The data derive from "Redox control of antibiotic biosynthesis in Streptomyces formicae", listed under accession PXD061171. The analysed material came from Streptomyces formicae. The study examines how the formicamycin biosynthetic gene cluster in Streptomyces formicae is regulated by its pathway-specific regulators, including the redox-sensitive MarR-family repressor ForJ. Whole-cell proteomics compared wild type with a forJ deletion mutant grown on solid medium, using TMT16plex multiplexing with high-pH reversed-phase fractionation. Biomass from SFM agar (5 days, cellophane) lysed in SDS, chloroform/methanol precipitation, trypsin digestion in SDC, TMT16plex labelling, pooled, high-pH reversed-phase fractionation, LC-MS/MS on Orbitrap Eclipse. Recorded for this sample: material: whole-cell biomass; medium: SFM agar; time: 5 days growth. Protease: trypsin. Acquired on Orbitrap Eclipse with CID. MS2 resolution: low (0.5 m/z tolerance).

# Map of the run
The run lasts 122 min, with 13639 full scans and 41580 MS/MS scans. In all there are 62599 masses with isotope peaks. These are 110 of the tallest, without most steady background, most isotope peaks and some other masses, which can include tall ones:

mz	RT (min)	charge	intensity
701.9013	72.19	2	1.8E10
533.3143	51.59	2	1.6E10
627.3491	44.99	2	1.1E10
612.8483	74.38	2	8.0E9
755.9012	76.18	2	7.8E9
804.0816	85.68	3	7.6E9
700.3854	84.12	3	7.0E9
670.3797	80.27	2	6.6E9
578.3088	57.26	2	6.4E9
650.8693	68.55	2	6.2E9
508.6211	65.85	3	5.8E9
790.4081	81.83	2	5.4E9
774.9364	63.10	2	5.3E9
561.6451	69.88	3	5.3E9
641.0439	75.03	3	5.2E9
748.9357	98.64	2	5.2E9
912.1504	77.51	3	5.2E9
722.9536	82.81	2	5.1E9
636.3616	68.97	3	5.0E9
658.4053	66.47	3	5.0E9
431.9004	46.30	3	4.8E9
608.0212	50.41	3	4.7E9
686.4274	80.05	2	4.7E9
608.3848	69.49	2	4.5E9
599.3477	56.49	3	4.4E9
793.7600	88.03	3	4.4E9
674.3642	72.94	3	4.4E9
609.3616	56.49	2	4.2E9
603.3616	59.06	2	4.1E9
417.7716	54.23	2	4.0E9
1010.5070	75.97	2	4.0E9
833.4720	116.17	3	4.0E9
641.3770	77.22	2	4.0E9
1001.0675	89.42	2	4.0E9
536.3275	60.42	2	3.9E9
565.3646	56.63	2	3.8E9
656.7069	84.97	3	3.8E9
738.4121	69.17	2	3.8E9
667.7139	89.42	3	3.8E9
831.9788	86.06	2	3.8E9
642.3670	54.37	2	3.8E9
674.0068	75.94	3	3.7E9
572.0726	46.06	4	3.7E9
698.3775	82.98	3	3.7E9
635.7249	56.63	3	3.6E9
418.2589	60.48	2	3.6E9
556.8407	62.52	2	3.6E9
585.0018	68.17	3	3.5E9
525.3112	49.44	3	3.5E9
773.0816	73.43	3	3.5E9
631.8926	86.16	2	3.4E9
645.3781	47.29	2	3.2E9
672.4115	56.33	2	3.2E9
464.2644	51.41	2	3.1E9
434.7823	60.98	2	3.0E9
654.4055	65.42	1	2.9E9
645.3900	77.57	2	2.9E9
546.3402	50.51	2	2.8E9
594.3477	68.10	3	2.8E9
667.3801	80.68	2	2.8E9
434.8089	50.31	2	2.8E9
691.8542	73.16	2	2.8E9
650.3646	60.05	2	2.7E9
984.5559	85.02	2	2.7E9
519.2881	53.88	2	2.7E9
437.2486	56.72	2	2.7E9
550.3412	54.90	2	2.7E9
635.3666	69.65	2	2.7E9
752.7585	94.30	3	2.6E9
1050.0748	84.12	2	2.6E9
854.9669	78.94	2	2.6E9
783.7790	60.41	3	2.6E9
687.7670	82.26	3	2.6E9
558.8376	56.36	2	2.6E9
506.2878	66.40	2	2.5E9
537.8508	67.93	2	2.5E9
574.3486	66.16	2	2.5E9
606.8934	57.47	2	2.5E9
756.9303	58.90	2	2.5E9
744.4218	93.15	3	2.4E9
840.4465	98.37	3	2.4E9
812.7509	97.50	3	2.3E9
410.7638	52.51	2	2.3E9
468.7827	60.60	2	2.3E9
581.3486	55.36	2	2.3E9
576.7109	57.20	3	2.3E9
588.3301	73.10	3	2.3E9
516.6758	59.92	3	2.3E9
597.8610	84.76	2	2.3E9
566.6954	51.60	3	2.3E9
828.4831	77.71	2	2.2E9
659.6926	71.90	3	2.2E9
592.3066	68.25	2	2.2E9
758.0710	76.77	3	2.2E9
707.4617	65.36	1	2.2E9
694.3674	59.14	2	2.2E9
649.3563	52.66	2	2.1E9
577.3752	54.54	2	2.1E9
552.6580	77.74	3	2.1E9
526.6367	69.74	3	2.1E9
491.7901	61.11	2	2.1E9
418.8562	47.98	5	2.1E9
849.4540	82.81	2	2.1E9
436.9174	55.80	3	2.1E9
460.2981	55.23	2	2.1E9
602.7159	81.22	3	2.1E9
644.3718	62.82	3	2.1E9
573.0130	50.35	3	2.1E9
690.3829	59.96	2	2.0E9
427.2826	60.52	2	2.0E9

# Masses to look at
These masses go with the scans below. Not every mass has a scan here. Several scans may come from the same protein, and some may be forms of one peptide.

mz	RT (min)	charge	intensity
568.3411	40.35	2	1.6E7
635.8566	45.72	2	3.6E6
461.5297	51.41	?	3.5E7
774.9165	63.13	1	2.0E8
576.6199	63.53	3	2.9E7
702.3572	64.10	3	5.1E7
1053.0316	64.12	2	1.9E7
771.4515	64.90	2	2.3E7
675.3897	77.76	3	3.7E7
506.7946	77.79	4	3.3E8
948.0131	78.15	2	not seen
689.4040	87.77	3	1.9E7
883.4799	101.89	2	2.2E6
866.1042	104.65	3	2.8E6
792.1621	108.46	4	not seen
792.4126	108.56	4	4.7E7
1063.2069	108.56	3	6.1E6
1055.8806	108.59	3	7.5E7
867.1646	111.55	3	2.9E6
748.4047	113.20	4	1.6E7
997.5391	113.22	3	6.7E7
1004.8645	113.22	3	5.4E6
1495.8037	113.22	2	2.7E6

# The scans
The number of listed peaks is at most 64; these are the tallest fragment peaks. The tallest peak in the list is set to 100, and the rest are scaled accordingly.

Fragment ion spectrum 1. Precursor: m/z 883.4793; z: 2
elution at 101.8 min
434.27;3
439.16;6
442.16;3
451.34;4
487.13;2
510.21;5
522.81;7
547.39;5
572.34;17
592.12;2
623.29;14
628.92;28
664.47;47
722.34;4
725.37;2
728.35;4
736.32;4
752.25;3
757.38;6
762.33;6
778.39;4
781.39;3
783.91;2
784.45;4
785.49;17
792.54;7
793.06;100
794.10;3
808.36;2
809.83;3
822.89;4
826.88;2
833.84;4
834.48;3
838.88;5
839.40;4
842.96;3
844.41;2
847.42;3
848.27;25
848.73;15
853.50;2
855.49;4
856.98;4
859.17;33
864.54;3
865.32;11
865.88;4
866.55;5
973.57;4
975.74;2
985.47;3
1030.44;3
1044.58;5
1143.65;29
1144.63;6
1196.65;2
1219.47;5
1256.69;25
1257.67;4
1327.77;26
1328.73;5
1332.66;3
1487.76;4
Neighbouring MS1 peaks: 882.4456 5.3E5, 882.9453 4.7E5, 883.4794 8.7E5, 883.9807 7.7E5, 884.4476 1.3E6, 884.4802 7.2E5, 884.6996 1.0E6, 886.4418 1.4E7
Call: [TMTpro]-ELPSLEAVLAQEY, probability 0.99
Source protein: 3-hydroxyisobutyryl-CoA hydrolase (KY5_0408, A0A291Q1R3)
Fragment matches:
- 439.16: y3
- 510.21: y4
- 623.29: y5
- 722.34: y6
- 1332.66: y12
- 434.27: b1
- 547.39: b2
- 844.41: b5
- 973.57: b6
- 1044.58: b7
- 1143.65: b8
- 1256.69: b9
- 1327.77: b10
- 1144.63: b8 isotope
- 1257.67: b9 isotope
- 1328.73: b10 isotope

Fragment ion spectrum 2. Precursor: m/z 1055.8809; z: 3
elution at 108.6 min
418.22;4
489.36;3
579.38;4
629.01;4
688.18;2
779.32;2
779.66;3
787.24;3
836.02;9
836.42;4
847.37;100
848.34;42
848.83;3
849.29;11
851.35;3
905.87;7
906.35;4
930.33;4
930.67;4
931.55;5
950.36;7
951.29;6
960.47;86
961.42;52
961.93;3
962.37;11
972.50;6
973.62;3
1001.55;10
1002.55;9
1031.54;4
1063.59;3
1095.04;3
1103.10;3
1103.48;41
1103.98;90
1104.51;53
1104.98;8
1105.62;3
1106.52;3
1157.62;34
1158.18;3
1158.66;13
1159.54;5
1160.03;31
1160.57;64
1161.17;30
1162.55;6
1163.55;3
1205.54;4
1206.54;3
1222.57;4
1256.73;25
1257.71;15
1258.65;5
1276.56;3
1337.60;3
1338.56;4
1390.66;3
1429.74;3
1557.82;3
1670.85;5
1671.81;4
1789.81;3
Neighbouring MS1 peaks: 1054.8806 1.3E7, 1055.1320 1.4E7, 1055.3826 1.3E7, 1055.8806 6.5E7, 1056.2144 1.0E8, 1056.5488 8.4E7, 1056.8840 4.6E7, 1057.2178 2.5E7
Call: [TMTpro]-IAAADALAGVVGDELSADYVIPSPFDER, probability 0.90
Source protein: NAD-dependent malic enzyme (KY5_5403, A0A291QFD9)
Fragment matches:
- 847.37: y7
- 960.47: y8
- 1222.57: y10
- 1337.60: y11
- 418.22: b1
- 489.36: b2
- 930.67: b7
- 1001.55: b8
- 1157.62: b10
- 1256.73: b11
- 1557.82: b14
- 779.32: b14++
- 1670.85: b15
- 836.02: b15++
- 972.50: b18++
- 1103.98: b20++
- 1160.57: b21++
- 1205.54: y10-NH3
- 1390.66: y12-H2O
- 848.34: y7 isotope
- 961.42: y8 isotope
- 1206.54: y10-NH3 isotope
- 1257.71: b11 isotope
- 1671.81: b15 isotope

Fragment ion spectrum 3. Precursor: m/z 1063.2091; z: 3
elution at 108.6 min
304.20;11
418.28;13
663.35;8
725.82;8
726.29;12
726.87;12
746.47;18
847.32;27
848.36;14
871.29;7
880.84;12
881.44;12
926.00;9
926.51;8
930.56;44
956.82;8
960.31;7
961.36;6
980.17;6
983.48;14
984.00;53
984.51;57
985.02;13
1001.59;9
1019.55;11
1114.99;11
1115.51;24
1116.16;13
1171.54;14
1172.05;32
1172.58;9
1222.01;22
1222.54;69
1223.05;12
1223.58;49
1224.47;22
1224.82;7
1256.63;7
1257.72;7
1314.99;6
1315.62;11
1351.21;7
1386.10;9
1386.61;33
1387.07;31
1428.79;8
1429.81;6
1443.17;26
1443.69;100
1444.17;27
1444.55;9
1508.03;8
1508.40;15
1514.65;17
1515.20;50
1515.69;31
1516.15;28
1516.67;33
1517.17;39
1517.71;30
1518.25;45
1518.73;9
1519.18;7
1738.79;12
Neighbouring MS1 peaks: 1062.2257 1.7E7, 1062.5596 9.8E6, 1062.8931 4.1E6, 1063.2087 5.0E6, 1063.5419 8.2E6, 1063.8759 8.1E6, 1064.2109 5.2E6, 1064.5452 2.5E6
Call: [TMTpro]-IAAADALAGVVGDELSADYVIPSPFDER + a sodium ion in place of a proton (+21.982 Da) (site open), probability 0.40 / none of these, probability 0.60
Source protein: NAD-dependent malic enzyme (KY5_5403, A0A291QFD9), if the peptide is right
Fragment matches:
- 304.20: y2
- 663.35: y5
- 847.32: y7
- 960.31: y8
- 1222.54: y10
- 880.84: y15++
- 1222.01: y23++
- 1314.99: y25++
- 1386.10: y27++
- 418.28: b1
- 746.47: b5
- 930.56: b7
- 1001.59: b8
- 1256.63: b11
- 1428.79: b13
- 926.00: b17++
- 984.00: b18++
- 1114.99: b20++
- 1171.54: b21++
- 1443.17: b26++
- 871.29: y15-H2O++
- 881.44: b16-H2O++
- 848.36: y7 isotope
- 1429.81: b13 isotope

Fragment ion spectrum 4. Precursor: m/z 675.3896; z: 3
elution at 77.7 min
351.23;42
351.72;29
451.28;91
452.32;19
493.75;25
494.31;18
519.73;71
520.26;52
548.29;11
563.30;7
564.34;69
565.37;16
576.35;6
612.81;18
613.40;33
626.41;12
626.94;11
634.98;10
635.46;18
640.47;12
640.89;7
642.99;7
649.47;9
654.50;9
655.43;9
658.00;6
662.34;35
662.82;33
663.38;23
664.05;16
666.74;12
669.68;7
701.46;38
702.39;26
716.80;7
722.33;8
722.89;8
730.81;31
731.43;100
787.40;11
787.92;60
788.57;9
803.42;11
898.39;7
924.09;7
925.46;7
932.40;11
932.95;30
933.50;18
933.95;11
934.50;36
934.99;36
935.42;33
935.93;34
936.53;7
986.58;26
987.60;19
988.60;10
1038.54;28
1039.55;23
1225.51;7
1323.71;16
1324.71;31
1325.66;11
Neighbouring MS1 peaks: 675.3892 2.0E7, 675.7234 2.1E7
Call: [TMTpro]-RDFTVDWVHLK[TMTpro], probability 0.99
Source protein: Pup--protein ligase (pafA, A0ABY3WNA6)
Fragment matches:
- 451.28: y1
- 564.34: y2
- 701.46: y3
- 351.23: y3++
- 986.58: y5
- 493.75: y5++
- 576.35: b2
- 1038.54: b6
- 519.73: b6++
- 612.81: b7++
- 1323.71: b8
- 662.34: b8++
- 730.81: b9++
- 787.92: b10++
- 548.29: a2
- 669.68: p-H2O+++
- 452.32: y1 isotope
- 565.37: y2 isotope
- 987.60: y5 isotope

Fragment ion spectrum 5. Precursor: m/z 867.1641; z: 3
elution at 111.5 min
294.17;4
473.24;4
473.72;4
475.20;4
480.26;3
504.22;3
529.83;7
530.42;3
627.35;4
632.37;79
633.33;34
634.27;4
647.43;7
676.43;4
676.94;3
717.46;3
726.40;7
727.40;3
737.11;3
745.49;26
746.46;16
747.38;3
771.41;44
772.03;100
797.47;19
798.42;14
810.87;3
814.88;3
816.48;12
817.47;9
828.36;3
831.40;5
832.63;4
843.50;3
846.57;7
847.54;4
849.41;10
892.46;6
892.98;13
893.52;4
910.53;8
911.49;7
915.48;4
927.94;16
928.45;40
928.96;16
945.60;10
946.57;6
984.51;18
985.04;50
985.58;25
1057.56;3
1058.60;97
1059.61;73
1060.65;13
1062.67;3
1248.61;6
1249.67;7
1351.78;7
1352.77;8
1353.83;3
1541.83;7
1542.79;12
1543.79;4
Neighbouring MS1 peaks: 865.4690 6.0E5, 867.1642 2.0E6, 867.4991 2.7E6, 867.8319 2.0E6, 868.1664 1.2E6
Call: [TMTpro]-LLADEVLPPVGEFVALPGFGVR, probability 0.90
Source protein: Cation-transporting P-type ATPase B (KY5_0615c, A0A291Q289)
Fragment matches:
- 632.37: y6
- 745.49: y7
- 816.48: y8
- 915.48: y9
- 1062.67: y10
- 1248.61: y12
- 1541.83: y15
- 771.41: y15++
- 717.46: b4
- 846.57: b5
- 945.60: b6
- 1058.60: b7
- 1351.78: b10
- 892.98: b14++
- 928.45: b15++
- 985.04: b16++
- 633.33: y6 isotope
- 746.46: y7 isotope
- 847.54: b5 isotope
- 946.57: b6 isotope
- 1059.61: b7 isotope

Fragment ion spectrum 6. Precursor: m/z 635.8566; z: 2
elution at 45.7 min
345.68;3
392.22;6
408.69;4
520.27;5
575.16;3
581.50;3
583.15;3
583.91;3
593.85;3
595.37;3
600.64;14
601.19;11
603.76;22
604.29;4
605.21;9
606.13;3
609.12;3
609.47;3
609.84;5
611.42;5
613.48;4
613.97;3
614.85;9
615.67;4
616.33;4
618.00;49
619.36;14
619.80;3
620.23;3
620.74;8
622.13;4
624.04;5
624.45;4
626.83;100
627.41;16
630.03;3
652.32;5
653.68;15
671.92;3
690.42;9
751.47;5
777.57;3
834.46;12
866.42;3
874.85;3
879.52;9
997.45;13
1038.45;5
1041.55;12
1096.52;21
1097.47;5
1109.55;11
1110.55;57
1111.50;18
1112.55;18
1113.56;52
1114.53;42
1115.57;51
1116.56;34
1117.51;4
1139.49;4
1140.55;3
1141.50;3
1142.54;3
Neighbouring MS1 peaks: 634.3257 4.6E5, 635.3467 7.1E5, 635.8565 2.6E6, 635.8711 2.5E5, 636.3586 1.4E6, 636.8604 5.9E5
Call: [TMTpro]-SQVASGYVR, probability 0.99
Source protein: DUF124 domain-containing protein (KY5_5316, A0A291QFS8)
Fragment matches:
- 652.32: y6
- 751.47: y7
- 879.52: y8
- 392.22: b1
- 520.27: b2
- 619.36: b3
- 690.42: b4
- 777.57: b5
- 834.46: b6
- 997.45: b7
- 1096.52: b8
- 626.83: p-H2O++
- 1097.47: b8 isotope

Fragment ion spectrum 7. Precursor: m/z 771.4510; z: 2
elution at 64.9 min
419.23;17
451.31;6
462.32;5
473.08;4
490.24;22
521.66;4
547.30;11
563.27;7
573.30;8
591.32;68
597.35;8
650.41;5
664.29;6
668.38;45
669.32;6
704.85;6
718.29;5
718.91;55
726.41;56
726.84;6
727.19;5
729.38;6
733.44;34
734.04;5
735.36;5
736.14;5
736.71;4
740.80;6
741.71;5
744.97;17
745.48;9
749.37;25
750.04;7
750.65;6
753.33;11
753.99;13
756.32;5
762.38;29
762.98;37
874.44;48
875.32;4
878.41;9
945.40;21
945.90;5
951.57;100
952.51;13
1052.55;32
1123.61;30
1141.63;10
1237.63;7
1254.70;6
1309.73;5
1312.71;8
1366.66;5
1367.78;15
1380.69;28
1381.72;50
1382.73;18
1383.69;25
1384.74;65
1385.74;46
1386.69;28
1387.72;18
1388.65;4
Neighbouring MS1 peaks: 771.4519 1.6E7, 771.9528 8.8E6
Call: [TMTpro]-NATPGEAPVLLR, probability 0.99
Source protein: 3-hydroxyisobutyryl-CoA hydrolase (KY5_0408, A0A291Q1R3)
Fragment matches:
- 597.35: y5
- 668.38: y6
- 951.57: y9
- 1052.55: y10
- 1123.61: y11
- 419.23: b1
- 490.24: b2
- 591.32: b3
- 745.48: b5
- 874.44: b6
- 945.40: b7
- 1141.63: b9
- 1254.70: b10
- 1367.78: b11
- 650.41: y6-H2O
- 573.30: b3-H2O
- 1237.63: b10-NH3
- 462.32: a2
- 563.27: a3
- 762.38: p-H2O++
- 669.32: y6 isotope
- 875.32: b6 isotope
- 952.51: y9 isotope

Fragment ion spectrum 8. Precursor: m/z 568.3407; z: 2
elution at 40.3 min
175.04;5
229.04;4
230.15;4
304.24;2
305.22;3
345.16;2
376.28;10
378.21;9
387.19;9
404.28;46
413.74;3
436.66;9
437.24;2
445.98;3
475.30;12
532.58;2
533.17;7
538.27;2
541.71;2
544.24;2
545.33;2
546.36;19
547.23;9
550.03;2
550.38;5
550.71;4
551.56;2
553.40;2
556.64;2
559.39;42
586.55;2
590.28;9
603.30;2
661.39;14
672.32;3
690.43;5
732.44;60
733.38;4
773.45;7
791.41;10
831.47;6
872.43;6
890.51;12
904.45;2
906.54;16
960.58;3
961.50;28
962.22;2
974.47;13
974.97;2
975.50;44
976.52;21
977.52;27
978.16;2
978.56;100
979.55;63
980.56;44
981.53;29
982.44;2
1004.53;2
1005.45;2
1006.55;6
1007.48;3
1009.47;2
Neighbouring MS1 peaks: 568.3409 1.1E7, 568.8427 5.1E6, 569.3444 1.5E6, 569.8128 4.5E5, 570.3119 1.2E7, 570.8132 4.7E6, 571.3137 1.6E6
Call: [TMTpro]-VAAGSTVAR, probability 0.99
Source protein: Uncharacterized protein (KY5_2592, A0A291Q758)
Fragment matches:
- 175.04: y1
- 345.16: y3
- 590.28: y6
- 661.39: y7
- 732.44: y8
- 404.28: b1
- 475.30: b2
- 546.36: b3
- 603.30: b4
- 690.43: b5
- 791.41: b6
- 890.51: b7
- 961.50: b8
- 229.04: y2-NH3
- 672.32: b5-H2O
- 773.45: b6-H2O
- 872.43: b7-H2O
- 376.28: a1
- 559.39: p-H2O++
- 733.38: y8 isotope

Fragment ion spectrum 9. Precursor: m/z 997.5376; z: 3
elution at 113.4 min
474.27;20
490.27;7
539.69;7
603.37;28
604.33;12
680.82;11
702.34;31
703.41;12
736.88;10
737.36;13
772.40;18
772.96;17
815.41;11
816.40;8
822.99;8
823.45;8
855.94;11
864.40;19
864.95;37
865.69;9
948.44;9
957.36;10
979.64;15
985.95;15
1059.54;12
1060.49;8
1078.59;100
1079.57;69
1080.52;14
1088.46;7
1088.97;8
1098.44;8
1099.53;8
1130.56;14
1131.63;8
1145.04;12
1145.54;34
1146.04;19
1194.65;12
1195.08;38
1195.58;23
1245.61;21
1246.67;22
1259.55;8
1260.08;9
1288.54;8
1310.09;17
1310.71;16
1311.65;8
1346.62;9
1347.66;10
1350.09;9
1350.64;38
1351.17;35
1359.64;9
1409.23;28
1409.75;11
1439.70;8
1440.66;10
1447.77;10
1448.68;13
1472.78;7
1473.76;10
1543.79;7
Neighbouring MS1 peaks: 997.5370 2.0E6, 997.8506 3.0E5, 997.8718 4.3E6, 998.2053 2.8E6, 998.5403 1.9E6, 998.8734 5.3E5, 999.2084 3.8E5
Call: [TMTpro]-QFGGVDAVPIALATTDADEIVETVVR, probability 0.99
Source protein: NAD-dependent malic enzyme (KY5_5403, A0A291QFD9)
Fragment matches:
- 474.27: y4
- 603.37: y5
- 702.34: y6
- 815.41: y7
- 1059.54: y9
- 1130.56: y10
- 1245.61: y11
- 1346.62: y12
- 1447.77: y13
- 979.64: b7
- 490.27: b7++
- 1078.59: b8
- 539.69: b8++
- 1472.78: b12
- 1543.79: b13
- 772.40: b13++
- 822.99: b14++
- 1088.46: b19++
- 1145.54: b20++
- 1195.08: b21++
- 1259.55: b22++
- 1409.23: b25++
- 864.95: b15-H2O++
- 957.36: y18++ or b17-H2O++
- 1350.64: b24-H2O++ or b24-NH3++
- 1359.64: b11 or b24++
- 604.33: y5 isotope
- 703.41: y6 isotope
- 1079.57: b8 isotope
- 1131.63: y10 isotope

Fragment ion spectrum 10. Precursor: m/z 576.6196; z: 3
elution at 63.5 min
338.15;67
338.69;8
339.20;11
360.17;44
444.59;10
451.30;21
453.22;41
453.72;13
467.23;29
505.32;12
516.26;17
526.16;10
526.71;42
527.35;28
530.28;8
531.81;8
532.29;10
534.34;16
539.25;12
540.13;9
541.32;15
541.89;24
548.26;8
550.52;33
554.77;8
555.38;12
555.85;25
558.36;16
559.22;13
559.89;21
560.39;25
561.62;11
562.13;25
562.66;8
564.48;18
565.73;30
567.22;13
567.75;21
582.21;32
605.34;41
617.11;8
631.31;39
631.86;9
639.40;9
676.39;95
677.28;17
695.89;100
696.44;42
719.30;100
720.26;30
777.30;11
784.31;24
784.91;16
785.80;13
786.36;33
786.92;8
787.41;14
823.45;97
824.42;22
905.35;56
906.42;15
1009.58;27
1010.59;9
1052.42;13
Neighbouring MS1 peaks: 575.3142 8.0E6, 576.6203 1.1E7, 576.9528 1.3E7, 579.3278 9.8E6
Call: [TMTpro]-AASAAFWHDEYR, probability 0.99
Source protein: 3-hydroxyisobutyryl-CoA hydrolase (KY5_0408, A0A291Q1R3)
Fragment matches:
- 338.15: y2
- 467.23: y3
- 582.21: y4
- 719.30: y5
- 360.17: y5++
- 905.35: y6
- 453.22: y6++
- 1052.42: y7
- 526.71: y7++
- 534.34: b3
- 605.34: b4
- 676.39: b5
- 823.45: b6
- 1009.58: b7
- 505.32: b7++
- 631.31: b9++
- 695.89: b10++
- 777.30: b11++
- 516.26: b3-H2O
- 677.28: b5 isotope
- 720.26: y5 isotope
- 824.42: b6 isotope
- 906.42: y6 isotope
- 1010.59: b7 isotope

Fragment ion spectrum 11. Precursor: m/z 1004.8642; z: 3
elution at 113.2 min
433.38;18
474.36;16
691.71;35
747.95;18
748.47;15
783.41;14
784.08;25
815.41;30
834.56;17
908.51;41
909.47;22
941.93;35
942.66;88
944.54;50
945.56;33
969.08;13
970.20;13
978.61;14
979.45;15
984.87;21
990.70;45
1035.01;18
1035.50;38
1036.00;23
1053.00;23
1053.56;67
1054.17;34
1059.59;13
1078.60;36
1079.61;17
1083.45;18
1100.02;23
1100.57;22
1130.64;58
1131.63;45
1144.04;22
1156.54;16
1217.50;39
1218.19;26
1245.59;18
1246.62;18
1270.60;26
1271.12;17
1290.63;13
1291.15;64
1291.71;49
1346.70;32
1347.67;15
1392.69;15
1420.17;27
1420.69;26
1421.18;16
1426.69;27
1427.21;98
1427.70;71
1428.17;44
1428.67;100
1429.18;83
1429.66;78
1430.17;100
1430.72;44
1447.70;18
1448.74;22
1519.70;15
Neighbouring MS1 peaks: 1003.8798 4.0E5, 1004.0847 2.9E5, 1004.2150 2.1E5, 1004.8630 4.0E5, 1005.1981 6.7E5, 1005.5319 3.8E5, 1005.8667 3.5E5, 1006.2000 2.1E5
Call: unknown

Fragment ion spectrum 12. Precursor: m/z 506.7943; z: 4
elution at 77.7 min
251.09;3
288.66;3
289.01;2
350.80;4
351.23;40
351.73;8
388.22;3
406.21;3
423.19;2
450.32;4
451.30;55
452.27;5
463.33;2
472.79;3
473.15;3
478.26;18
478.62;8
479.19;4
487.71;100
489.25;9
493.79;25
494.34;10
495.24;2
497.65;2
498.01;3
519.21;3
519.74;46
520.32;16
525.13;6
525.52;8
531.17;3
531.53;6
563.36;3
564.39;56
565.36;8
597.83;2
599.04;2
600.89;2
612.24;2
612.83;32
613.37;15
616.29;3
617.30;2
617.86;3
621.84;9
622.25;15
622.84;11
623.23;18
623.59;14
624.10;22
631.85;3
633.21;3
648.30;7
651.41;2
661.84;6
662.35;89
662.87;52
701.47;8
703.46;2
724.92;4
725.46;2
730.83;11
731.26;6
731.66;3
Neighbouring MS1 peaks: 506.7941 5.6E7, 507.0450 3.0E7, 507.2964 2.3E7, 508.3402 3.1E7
Same neutral mass as scan 4, at another charge and at about the same time. Shared peaks include scan 4's b7++, b8++, b9++, y1, y2, y3, y3++ and y5++.
Call: [TMTpro]-RDFTVDWVHLK[TMTpro], probability 0.99
Source protein: Pup--protein ligase (pafA, A0ABY3WNA6)
Fragment matches:
- 451.30: y1
- 564.39: y2
- 701.47: y3
- 351.23: y3++
- 493.79: y5++
- 519.74: b6++
- 612.83: b7++
- 662.35: b8++
- 730.83: b9++
- 487.71: b9+++
- 452.27: y1 isotope
- 565.36: y2 isotope

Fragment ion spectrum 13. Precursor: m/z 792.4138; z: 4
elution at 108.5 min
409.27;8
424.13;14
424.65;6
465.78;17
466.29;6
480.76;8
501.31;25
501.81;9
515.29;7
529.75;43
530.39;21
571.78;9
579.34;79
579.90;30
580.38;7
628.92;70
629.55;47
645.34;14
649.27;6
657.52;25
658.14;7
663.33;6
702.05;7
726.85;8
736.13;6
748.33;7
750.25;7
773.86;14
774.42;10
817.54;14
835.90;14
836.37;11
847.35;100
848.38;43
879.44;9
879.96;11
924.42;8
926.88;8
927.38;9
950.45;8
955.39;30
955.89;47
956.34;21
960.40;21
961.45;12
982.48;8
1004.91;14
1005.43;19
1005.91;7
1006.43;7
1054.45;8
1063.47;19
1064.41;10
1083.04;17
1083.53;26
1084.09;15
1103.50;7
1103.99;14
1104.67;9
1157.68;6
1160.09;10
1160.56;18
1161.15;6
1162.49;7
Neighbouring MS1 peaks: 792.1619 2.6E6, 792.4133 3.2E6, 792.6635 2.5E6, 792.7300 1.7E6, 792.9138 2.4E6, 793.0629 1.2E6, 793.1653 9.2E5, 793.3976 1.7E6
Call: [TMTpro]-IAAADALAGVVGDELSADYVIPSPFDER at M+1, probability 0.90
Source protein: NAD-dependent malic enzyme (KY5_5403, A0A291QFD9)
Fragment matches:
- 663.33: y5
- 750.25: y6
- 847.35: y7
- 424.13: y7++
- 960.40: y8
- 480.76: y8++
- 748.33: y13++
- 927.38: y16++
- 955.89: y17++
- 1005.43: y18++
- 1083.04: y20++
- 817.54: b6
- 1157.68: b10
- 579.34: b10++
- 628.92: b11++
- 835.90: b15++
- 879.96: b16++
- 1103.99: b20++
- 1160.56: b21++
- 645.34: y5-H2O
- 848.38: y7 isotope
- 961.45: y8 isotope

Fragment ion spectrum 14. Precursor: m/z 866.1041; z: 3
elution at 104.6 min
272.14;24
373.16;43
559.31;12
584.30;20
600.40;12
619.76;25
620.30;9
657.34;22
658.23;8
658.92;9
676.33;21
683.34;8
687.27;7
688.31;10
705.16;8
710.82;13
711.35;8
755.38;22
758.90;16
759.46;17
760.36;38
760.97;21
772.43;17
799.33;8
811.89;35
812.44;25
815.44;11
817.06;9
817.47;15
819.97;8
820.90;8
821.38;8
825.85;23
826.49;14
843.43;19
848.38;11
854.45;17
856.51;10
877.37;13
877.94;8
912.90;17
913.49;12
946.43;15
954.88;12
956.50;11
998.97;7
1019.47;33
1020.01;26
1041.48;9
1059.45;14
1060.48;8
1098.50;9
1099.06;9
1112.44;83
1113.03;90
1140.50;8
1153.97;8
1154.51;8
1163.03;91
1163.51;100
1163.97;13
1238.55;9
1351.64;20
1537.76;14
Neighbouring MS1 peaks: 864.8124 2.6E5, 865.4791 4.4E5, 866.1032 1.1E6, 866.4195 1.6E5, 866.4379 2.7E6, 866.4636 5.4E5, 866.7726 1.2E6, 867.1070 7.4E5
Call: [TMTpro]-AWEYGGQAALSVLEEEWTPR, probability 0.90
Source protein: SWF/SNF family helicase (KY5_0551, A0A291Q1G8)
Fragment matches:
- 272.14: y2
- 373.16: y3
- 559.31: y4
- 688.31: y5
- 817.47: y6
- 946.43: y7
- 1059.45: y8
- 843.43: y15++
- 854.45: b4
- 1238.55: b9
- 1351.64: b10
- 676.33: b10++
- 1537.76: b12
- 825.85: b13++
- 954.88: b15++
- 1019.47: b16++
- 1113.03: b17++
- 1163.51: b18++
- 799.33: y6-H2O
- 1041.48: y8-H2O
- 1140.50: y9-H2O
- 710.82: b11-H2O++
- 760.36: b12-H2O++
- 1060.48: y8 isotope

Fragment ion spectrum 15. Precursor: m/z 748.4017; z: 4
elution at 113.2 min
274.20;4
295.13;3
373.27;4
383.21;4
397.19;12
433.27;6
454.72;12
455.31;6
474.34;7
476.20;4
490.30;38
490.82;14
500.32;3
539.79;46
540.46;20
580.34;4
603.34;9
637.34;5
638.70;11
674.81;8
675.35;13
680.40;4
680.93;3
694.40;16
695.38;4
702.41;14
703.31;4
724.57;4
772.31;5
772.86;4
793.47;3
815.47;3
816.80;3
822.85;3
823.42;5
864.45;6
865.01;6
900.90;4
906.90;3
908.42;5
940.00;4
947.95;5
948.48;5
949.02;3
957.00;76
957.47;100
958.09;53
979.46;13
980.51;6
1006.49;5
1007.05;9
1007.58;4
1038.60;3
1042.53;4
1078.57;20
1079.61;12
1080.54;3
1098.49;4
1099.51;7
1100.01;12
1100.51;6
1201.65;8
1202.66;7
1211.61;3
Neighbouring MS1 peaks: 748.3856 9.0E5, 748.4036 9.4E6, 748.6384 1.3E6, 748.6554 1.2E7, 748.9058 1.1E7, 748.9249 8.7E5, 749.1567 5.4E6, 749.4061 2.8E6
Same neutral mass as scan 9, in a different charge state and at about the same time. The peaks in common include scan 9's b7, b7++, b8, b8++, y4, y5, y6 and y7.
Call: [TMTpro]-QFGGVDAVPIALATTDADEIVETVVR, probability 0.99
Source protein: NAD-dependent malic enzyme (KY5_5403, A0A291QFD9)
Fragment matches:
- 274.20: y2
- 373.27: y3
- 474.34: y4
- 603.34: y5
- 702.41: y6
- 815.47: y7
- 724.57: y13++
- 957.00: y18++
- 1007.05: y19++
- 1100.01: y21++
- 433.27: b1
- 580.34: b2
- 637.34: b3
- 694.40: b4
- 793.47: b5
- 397.19: b5++
- 454.72: b6++
- 979.46: b7
- 490.30: b7++
- 1078.57: b8
- 539.79: b8++
- 695.38: b4 isotope
- 703.31: y6 isotope
- 980.51: b7 isotope
- 1079.61: b8 isotope

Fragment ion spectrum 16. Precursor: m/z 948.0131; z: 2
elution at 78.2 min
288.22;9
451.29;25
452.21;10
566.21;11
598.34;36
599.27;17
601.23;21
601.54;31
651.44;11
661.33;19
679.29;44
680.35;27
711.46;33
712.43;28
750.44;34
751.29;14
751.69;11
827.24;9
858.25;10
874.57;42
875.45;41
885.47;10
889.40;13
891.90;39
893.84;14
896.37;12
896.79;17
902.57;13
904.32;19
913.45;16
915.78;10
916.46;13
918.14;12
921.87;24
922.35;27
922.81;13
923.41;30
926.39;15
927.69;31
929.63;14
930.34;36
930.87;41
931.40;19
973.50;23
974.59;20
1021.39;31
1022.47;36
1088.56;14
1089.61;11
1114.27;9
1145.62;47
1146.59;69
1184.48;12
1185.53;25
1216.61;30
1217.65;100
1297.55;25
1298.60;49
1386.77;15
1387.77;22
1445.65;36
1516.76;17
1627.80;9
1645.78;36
Call: LHEEGIAGDVYLFK[TMTpro], probability 0.99
Source protein: Pup--protein ligase (pafA, A0ABY3WNA6)
Fragment matches:
- 451.29: y1
- 598.34: y2
- 711.46: y3
- 874.57: y4
- 973.50: y5
- 1088.56: y6
- 1145.62: y7
- 1216.61: y8
- 1386.77: y10
- 891.90: y13++
- 566.21: b5
- 679.29: b6
- 750.44: b7
- 922.35: b9
- 1021.39: b10
- 1184.48: b11
- 1297.55: b12
- 1627.80: y12-NH3
- 661.33: b6-H2O
- 904.32: b9-H2O
- 452.21: y1 isotope
- 599.27: y2 isotope
- 751.29: b7 isotope
- 1089.61: y6 isotope

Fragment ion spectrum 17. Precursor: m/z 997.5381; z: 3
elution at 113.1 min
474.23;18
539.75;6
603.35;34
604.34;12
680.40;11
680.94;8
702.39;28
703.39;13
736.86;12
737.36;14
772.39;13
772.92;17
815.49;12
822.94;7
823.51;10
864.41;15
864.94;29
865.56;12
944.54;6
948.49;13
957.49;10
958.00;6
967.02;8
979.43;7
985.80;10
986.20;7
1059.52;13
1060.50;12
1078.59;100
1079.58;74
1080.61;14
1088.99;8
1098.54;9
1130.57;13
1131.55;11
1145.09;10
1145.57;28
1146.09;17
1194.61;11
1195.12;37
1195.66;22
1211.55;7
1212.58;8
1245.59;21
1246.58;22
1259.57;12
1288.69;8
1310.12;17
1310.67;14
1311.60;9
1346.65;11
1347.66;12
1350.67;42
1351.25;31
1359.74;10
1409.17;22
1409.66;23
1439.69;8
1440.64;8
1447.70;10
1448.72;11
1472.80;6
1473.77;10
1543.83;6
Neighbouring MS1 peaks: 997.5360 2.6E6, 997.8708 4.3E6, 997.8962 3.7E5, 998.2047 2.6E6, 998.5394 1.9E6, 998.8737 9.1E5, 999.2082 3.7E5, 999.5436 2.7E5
Same precursor as scan 9 and at about the same time. Shared peaks include that scan's y5, y6, y7, y9, y10, y11, y12 and y13.
Call: [TMTpro]-QFGGVDAVPIALATTDADEIVETVVR, probability 0.99
Source protein: NAD-dependent malic enzyme (KY5_5403, A0A291QFD9)
Fragment matches:
- 474.23: y4
- 603.35: y5
- 702.39: y6
- 815.49: y7
- 944.54: y8
- 1059.52: y9
- 1130.57: y10
- 1245.59: y11
- 1346.65: y12
- 1447.70: y13
- 979.43: b7
- 1078.59: b8
- 539.75: b8++
- 1288.69: b10
- 1359.74: b11
- 1472.80: b12
- 1543.83: b13
- 772.92: b13++
- 822.94: b14++
- 967.02: b17++
- 1088.99: b19++
- 1145.57: b20++
- 1195.12: b21++
- 1310.12: b23++
- 864.41: b15-H2O++
- 1350.67: b24-H2O++
- 957.49: y18++ or b17-H2O++
- 604.34: y5 isotope
- 703.39: y6 isotope
- 1079.58: b8 isotope
- 1131.55: y10 isotope
- 1347.66: y12 isotope

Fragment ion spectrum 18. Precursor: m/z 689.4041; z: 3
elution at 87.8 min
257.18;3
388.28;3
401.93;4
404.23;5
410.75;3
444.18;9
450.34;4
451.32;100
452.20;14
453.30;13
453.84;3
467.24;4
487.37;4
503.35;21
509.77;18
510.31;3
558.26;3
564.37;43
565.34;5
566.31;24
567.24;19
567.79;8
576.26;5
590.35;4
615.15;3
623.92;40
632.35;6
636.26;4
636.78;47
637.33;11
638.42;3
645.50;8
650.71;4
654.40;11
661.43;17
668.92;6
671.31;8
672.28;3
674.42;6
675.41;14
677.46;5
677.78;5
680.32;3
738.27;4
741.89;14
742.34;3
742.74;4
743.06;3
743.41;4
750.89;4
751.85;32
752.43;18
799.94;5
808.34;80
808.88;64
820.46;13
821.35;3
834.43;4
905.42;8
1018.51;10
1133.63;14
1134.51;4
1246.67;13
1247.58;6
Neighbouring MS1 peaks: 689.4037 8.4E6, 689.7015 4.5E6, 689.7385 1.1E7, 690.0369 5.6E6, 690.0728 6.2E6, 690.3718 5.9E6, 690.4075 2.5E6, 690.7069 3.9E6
Call: [TMTpro]-ALEDTALDLQQLK[TMTpro], probability 0.99
Source protein: SWF/SNF family helicase (KY5_0551, A0A291Q1G8)
Fragment matches:
- 451.32: y1
- 564.37: y2
- 820.46: y4
- 410.75: y4++
- 467.24: y5++
- 834.43: b5
- 905.42: b6
- 1018.51: b7
- 509.77: b7++
- 1133.63: b8
- 567.79: b8++
- 1246.67: b9
- 623.92: b9++
- 751.85: b11++
- 808.34: b12++
- 674.42: y3-H2O
- 675.41: y3-NH3
- 444.18: b6-H2O++
- 558.26: b8-H2O++
- 590.35: a3
- 452.20: y1 isotope
- 565.34: y2 isotope
- 821.35: y4 isotope
- 1134.51: b8 isotope
- 1247.58: b9 isotope

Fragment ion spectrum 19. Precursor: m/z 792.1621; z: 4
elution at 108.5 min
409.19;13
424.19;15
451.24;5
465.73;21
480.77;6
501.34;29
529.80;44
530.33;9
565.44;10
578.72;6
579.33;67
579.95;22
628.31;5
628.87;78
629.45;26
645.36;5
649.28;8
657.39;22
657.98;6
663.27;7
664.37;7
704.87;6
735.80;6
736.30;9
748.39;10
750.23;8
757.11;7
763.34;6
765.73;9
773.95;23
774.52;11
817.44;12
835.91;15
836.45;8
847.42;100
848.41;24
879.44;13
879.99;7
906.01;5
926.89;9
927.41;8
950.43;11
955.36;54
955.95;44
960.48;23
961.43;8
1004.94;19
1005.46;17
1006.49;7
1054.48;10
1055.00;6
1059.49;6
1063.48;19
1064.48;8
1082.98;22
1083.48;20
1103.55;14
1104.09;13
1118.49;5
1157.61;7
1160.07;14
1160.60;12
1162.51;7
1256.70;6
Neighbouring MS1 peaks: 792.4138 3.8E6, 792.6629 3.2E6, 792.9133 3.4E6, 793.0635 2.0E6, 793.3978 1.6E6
Same neutral mass as scan 2, in a different charge state and at about the same time. Shared peaks include that scan's b10, b11, b15++, b20++, y7 and y8.
Call: [TMTpro]-IAAADALAGVVGDELSADYVIPSPFDER, probability 0.99
Source protein: NAD-dependent malic enzyme (KY5_5403, A0A291QFD9)
Fragment matches:
- 663.27: y5
- 750.23: y6
- 847.42: y7
- 424.19: y7++
- 960.48: y8
- 480.77: y8++
- 1059.49: y9
- 704.87: y12++
- 748.39: y13++
- 926.89: y16++
- 955.36: y17++
- 1004.94: y18++
- 1082.98: y20++
- 1118.49: y21++
- 817.44: b6
- 529.80: b9++
- 1157.61: b10
- 579.33: b10++
- 1256.70: b11
- 628.87: b11++
- 835.91: b15++
- 879.44: b16++
- 1103.55: b20++
- 1160.07: b21++
- 645.36: y5-H2O
- 906.01: b17-H2O++
- 1054.48: y19++ or b19++
- 848.41: y7 isotope
- 961.43: y8 isotope

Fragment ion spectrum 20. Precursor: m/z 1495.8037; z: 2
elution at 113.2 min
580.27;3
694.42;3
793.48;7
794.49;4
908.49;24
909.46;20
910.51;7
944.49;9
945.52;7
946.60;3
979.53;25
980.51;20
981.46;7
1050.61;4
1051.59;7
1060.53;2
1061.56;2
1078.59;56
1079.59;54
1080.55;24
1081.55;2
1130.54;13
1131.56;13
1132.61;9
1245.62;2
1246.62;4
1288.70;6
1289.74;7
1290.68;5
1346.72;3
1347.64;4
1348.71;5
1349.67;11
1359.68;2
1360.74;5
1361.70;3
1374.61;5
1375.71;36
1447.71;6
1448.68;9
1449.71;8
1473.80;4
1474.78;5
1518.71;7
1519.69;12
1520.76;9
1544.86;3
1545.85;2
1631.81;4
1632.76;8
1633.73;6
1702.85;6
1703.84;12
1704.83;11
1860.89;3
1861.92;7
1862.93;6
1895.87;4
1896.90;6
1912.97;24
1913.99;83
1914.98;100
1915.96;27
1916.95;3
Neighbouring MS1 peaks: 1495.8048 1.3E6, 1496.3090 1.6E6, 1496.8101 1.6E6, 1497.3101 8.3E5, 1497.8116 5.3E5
Same neutral mass as scan 17, in a different charge state and at about the same time. The peaks in common include that scan's b8, b10, b11, y8, y10, y11, y12 and y13.
Call: [TMTpro]-QFGGVDAVPIALATTDADEIVETVVR, probability 0.99
Source protein: NAD-dependent malic enzyme (KY5_5403, A0A291QFD9)
Fragment matches:
- 944.49: y8
- 1130.54: y10
- 1245.62: y11
- 1346.72: y12
- 1447.71: y13
- 1518.71: y14
- 1631.81: y15
- 1702.85: y16
- 1912.97: y18
- 580.27: b2
- 694.42: b4
- 793.48: b5
- 908.49: b6
- 979.53: b7
- 1078.59: b8
- 1288.70: b10
- 1359.68: b11
- 1860.89: b16
- 1060.53: b8-H2O
- 1061.56: b8-NH3
- 1913.99: b17-H2O
- 1050.61: a8
- 794.49: b5 isotope
- 1914.98: b17-H2O isotope

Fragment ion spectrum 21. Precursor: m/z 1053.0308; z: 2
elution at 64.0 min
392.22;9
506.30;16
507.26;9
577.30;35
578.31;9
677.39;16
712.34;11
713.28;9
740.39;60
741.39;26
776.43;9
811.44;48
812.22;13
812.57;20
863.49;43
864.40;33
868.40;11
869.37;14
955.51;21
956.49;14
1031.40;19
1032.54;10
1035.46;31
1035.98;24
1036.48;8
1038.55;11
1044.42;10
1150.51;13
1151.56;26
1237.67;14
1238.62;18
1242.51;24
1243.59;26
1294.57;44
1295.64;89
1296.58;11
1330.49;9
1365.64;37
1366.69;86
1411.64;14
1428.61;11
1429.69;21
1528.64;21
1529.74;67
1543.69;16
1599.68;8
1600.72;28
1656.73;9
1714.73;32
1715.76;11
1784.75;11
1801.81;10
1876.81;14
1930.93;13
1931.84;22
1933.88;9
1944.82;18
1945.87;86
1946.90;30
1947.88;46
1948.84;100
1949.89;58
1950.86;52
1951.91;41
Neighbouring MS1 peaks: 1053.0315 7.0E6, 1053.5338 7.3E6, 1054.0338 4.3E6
Call: [TMTpro]-SNAYAGSTGESVNLQFR, probability 0.99
Source protein: DUF124 domain-containing protein (KY5_5316, A0A291QFS8)
Fragment matches:
- 677.39: y5
- 776.43: y6
- 863.49: y7
- 1150.51: y10
- 1237.67: y11
- 1294.57: y12
- 1365.64: y13
- 1528.64: y14
- 1599.68: y15
- 392.22: b1
- 506.30: b2
- 577.30: b3
- 740.39: b4
- 811.44: b5
- 868.40: b6
- 955.51: b7
- 1242.51: b10
- 1428.61: b12
- 1930.93: b16
- 1031.40: y9-H2O
- 1038.55: b8-H2O
- 1411.64: b12-NH3
- 712.34: a4
- 578.31: b3 isotope
- 741.39: b4 isotope
- 956.49: b7 isotope
- 1032.54: y9-H2O isotope

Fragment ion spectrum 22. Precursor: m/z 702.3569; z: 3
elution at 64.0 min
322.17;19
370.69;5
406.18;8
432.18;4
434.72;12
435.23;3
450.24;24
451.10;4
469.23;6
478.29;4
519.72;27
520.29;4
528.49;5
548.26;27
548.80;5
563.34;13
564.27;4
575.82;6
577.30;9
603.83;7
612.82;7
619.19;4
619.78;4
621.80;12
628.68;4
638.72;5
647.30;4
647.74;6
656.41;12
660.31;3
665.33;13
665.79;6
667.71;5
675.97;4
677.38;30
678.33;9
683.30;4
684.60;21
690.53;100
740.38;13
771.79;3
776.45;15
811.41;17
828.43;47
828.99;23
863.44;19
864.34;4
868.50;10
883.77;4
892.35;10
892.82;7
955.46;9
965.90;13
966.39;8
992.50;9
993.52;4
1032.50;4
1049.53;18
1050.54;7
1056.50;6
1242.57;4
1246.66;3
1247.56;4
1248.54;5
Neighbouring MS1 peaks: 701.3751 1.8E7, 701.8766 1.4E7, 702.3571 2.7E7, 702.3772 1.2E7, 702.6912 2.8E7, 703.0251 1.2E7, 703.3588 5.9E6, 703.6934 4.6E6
Same neutral mass as scan 21, in a different charge state and at about the same time. Shared peaks include scan 21's b4, b5, b6, b7, b10, y5, y6 and y7.
Call: [TMTpro]-SNAYAGSTGESVNLQFR, probability 0.99
Source protein: DUF124 domain-containing protein (KY5_5316, A0A291QFS8)
Fragment matches:
- 322.17: y2
- 450.24: y3
- 563.34: y4
- 677.38: y5
- 776.45: y6
- 863.44: y7
- 992.50: y8
- 1049.53: y9
- 575.82: y10++
- 647.74: y12++
- 683.30: y13++
- 577.30: b3
- 740.38: b4
- 811.41: b5
- 868.50: b6
- 434.72: b6++
- 955.46: b7
- 1056.50: b8
- 1242.57: b10
- 621.80: b10++
- 665.33: b11++
- 828.43: b14++
- 892.35: b15++
- 965.90: b16++
- 660.31: y5-NH3
- 1032.50: y9-NH3
- 519.72: b8-H2O++
- 548.26: b9-H2O++
- 612.82: b10-H2O++
- 656.41: b11-H2O++
- 451.10: y3 isotope
- 564.27: y4 isotope
- 678.33: y5 isotope
- 864.34: y7 isotope
- 993.52: y8 isotope
- 1050.54: y9 isotope

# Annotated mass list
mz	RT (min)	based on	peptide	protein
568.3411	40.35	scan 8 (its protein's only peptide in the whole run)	[TMTpro]-VAAGSTVAR	Uncharacterized protein (A0A291Q758) (rests on one peptide)
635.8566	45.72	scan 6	[TMTpro]-SQVASGYVR	DUF124 domain-containing protein (A0A291QFS8)
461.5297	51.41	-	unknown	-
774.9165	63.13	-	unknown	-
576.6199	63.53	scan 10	[TMTpro]-AASAAFWHDEYR	3-hydroxyisobutyryl-CoA hydrolase (A0A291Q1R3)
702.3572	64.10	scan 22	[TMTpro]-SNAYAGSTGESVNLQFR	DUF124 domain-containing protein (A0A291QFS8)
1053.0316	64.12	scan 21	[TMTpro]-SNAYAGSTGESVNLQFR	DUF124 domain-containing protein (A0A291QFS8)
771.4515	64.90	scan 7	[TMTpro]-NATPGEAPVLLR	3-hydroxyisobutyryl-CoA hydrolase (A0A291Q1R3)
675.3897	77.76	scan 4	[TMTpro]-RDFTVDWVHLK[TMTpro]	pafA
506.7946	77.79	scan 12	[TMTpro]-RDFTVDWVHLK[TMTpro]	pafA
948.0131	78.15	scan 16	LHEEGIAGDVYLFK[TMTpro]	pafA
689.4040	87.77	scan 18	[TMTpro]-ALEDTALDLQQLK[TMTpro]	SWF/SNF family helicase (A0A291Q1G8)
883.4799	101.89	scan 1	[TMTpro]-ELPSLEAVLAQEY	3-hydroxyisobutyryl-CoA hydrolase (A0A291Q1R3)
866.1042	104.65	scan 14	[TMTpro]-AWEYGGQAALSVLEEEWTPR	SWF/SNF family helicase (A0A291Q1G8)
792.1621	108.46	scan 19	[TMTpro]-IAAADALAGVVGDELSADYVIPSPFDER	NAD-dependent malic enzyme (A0A291QFD9)
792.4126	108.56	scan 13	[TMTpro]-IAAADALAGVVGDELSADYVIPSPFDER at M+1	NAD-dependent malic enzyme (A0A291QFD9)
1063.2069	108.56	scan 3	[TMTpro]-IAAADALAGVVGDELSADYVIPSPFDER and a sodium ion in place of a proton (+21.982 Da), position not fixed by the fragments (only a guess)	NAD-dependent malic enzyme (A0A291QFD9), if the peptide is right
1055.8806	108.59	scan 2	[TMTpro]-IAAADALAGVVGDELSADYVIPSPFDER	NAD-dependent malic enzyme (A0A291QFD9)
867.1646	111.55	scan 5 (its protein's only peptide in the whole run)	[TMTpro]-LLADEVLPPVGEFVALPGFGVR	Cation-transporting P-type ATPase B (A0A291Q289) (rests on one peptide)
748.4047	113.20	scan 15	[TMTpro]-QFGGVDAVPIALATTDADEIVETVVR	NAD-dependent malic enzyme (A0A291QFD9)
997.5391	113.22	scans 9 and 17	[TMTpro]-QFGGVDAVPIALATTDADEIVETVVR	NAD-dependent malic enzyme (A0A291QFD9)
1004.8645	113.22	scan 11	unknown	-
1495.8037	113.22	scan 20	[TMTpro]-QFGGVDAVPIALATTDADEIVETVVR	NAD-dependent malic enzyme (A0A291QFD9)

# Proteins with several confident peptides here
- Scans 1, 7 and 10: 3 peptides of 3-hydroxyisobutyryl-CoA hydrolase (KY5_0408, A0A291Q1R3). These scans cover residues 9-20, 92-103 and 288-300 of its 355 residues.
- Scans 2, 9, 13, 15, 17, 19 and 20: 2 peptides of NAD-dependent malic enzyme (KY5_5403, A0A291QFD9). These scans cover residues 80-105 and 322-349 of its 370 residues. Scan 3 may belong here too.
- Scans 4, 12 and 16: 2 peptides of Pup--protein ligase (pafA, A0ABY3WNA6). These scans cover residues 97-110 and 414-424 of its 453 residues.
- Scans 6, 21 and 22: 2 peptides of DUF124 domain-containing protein (KY5_5316, A0A291QFS8). These scans cover residues 107-115 and 546-562 of its 576 residues.
- Scans 14 and 18: 2 peptides of SWF/SNF family helicase (KY5_0551, A0A291Q1G8). These scans cover residues 47-59 and 340-359 of its 437 residues.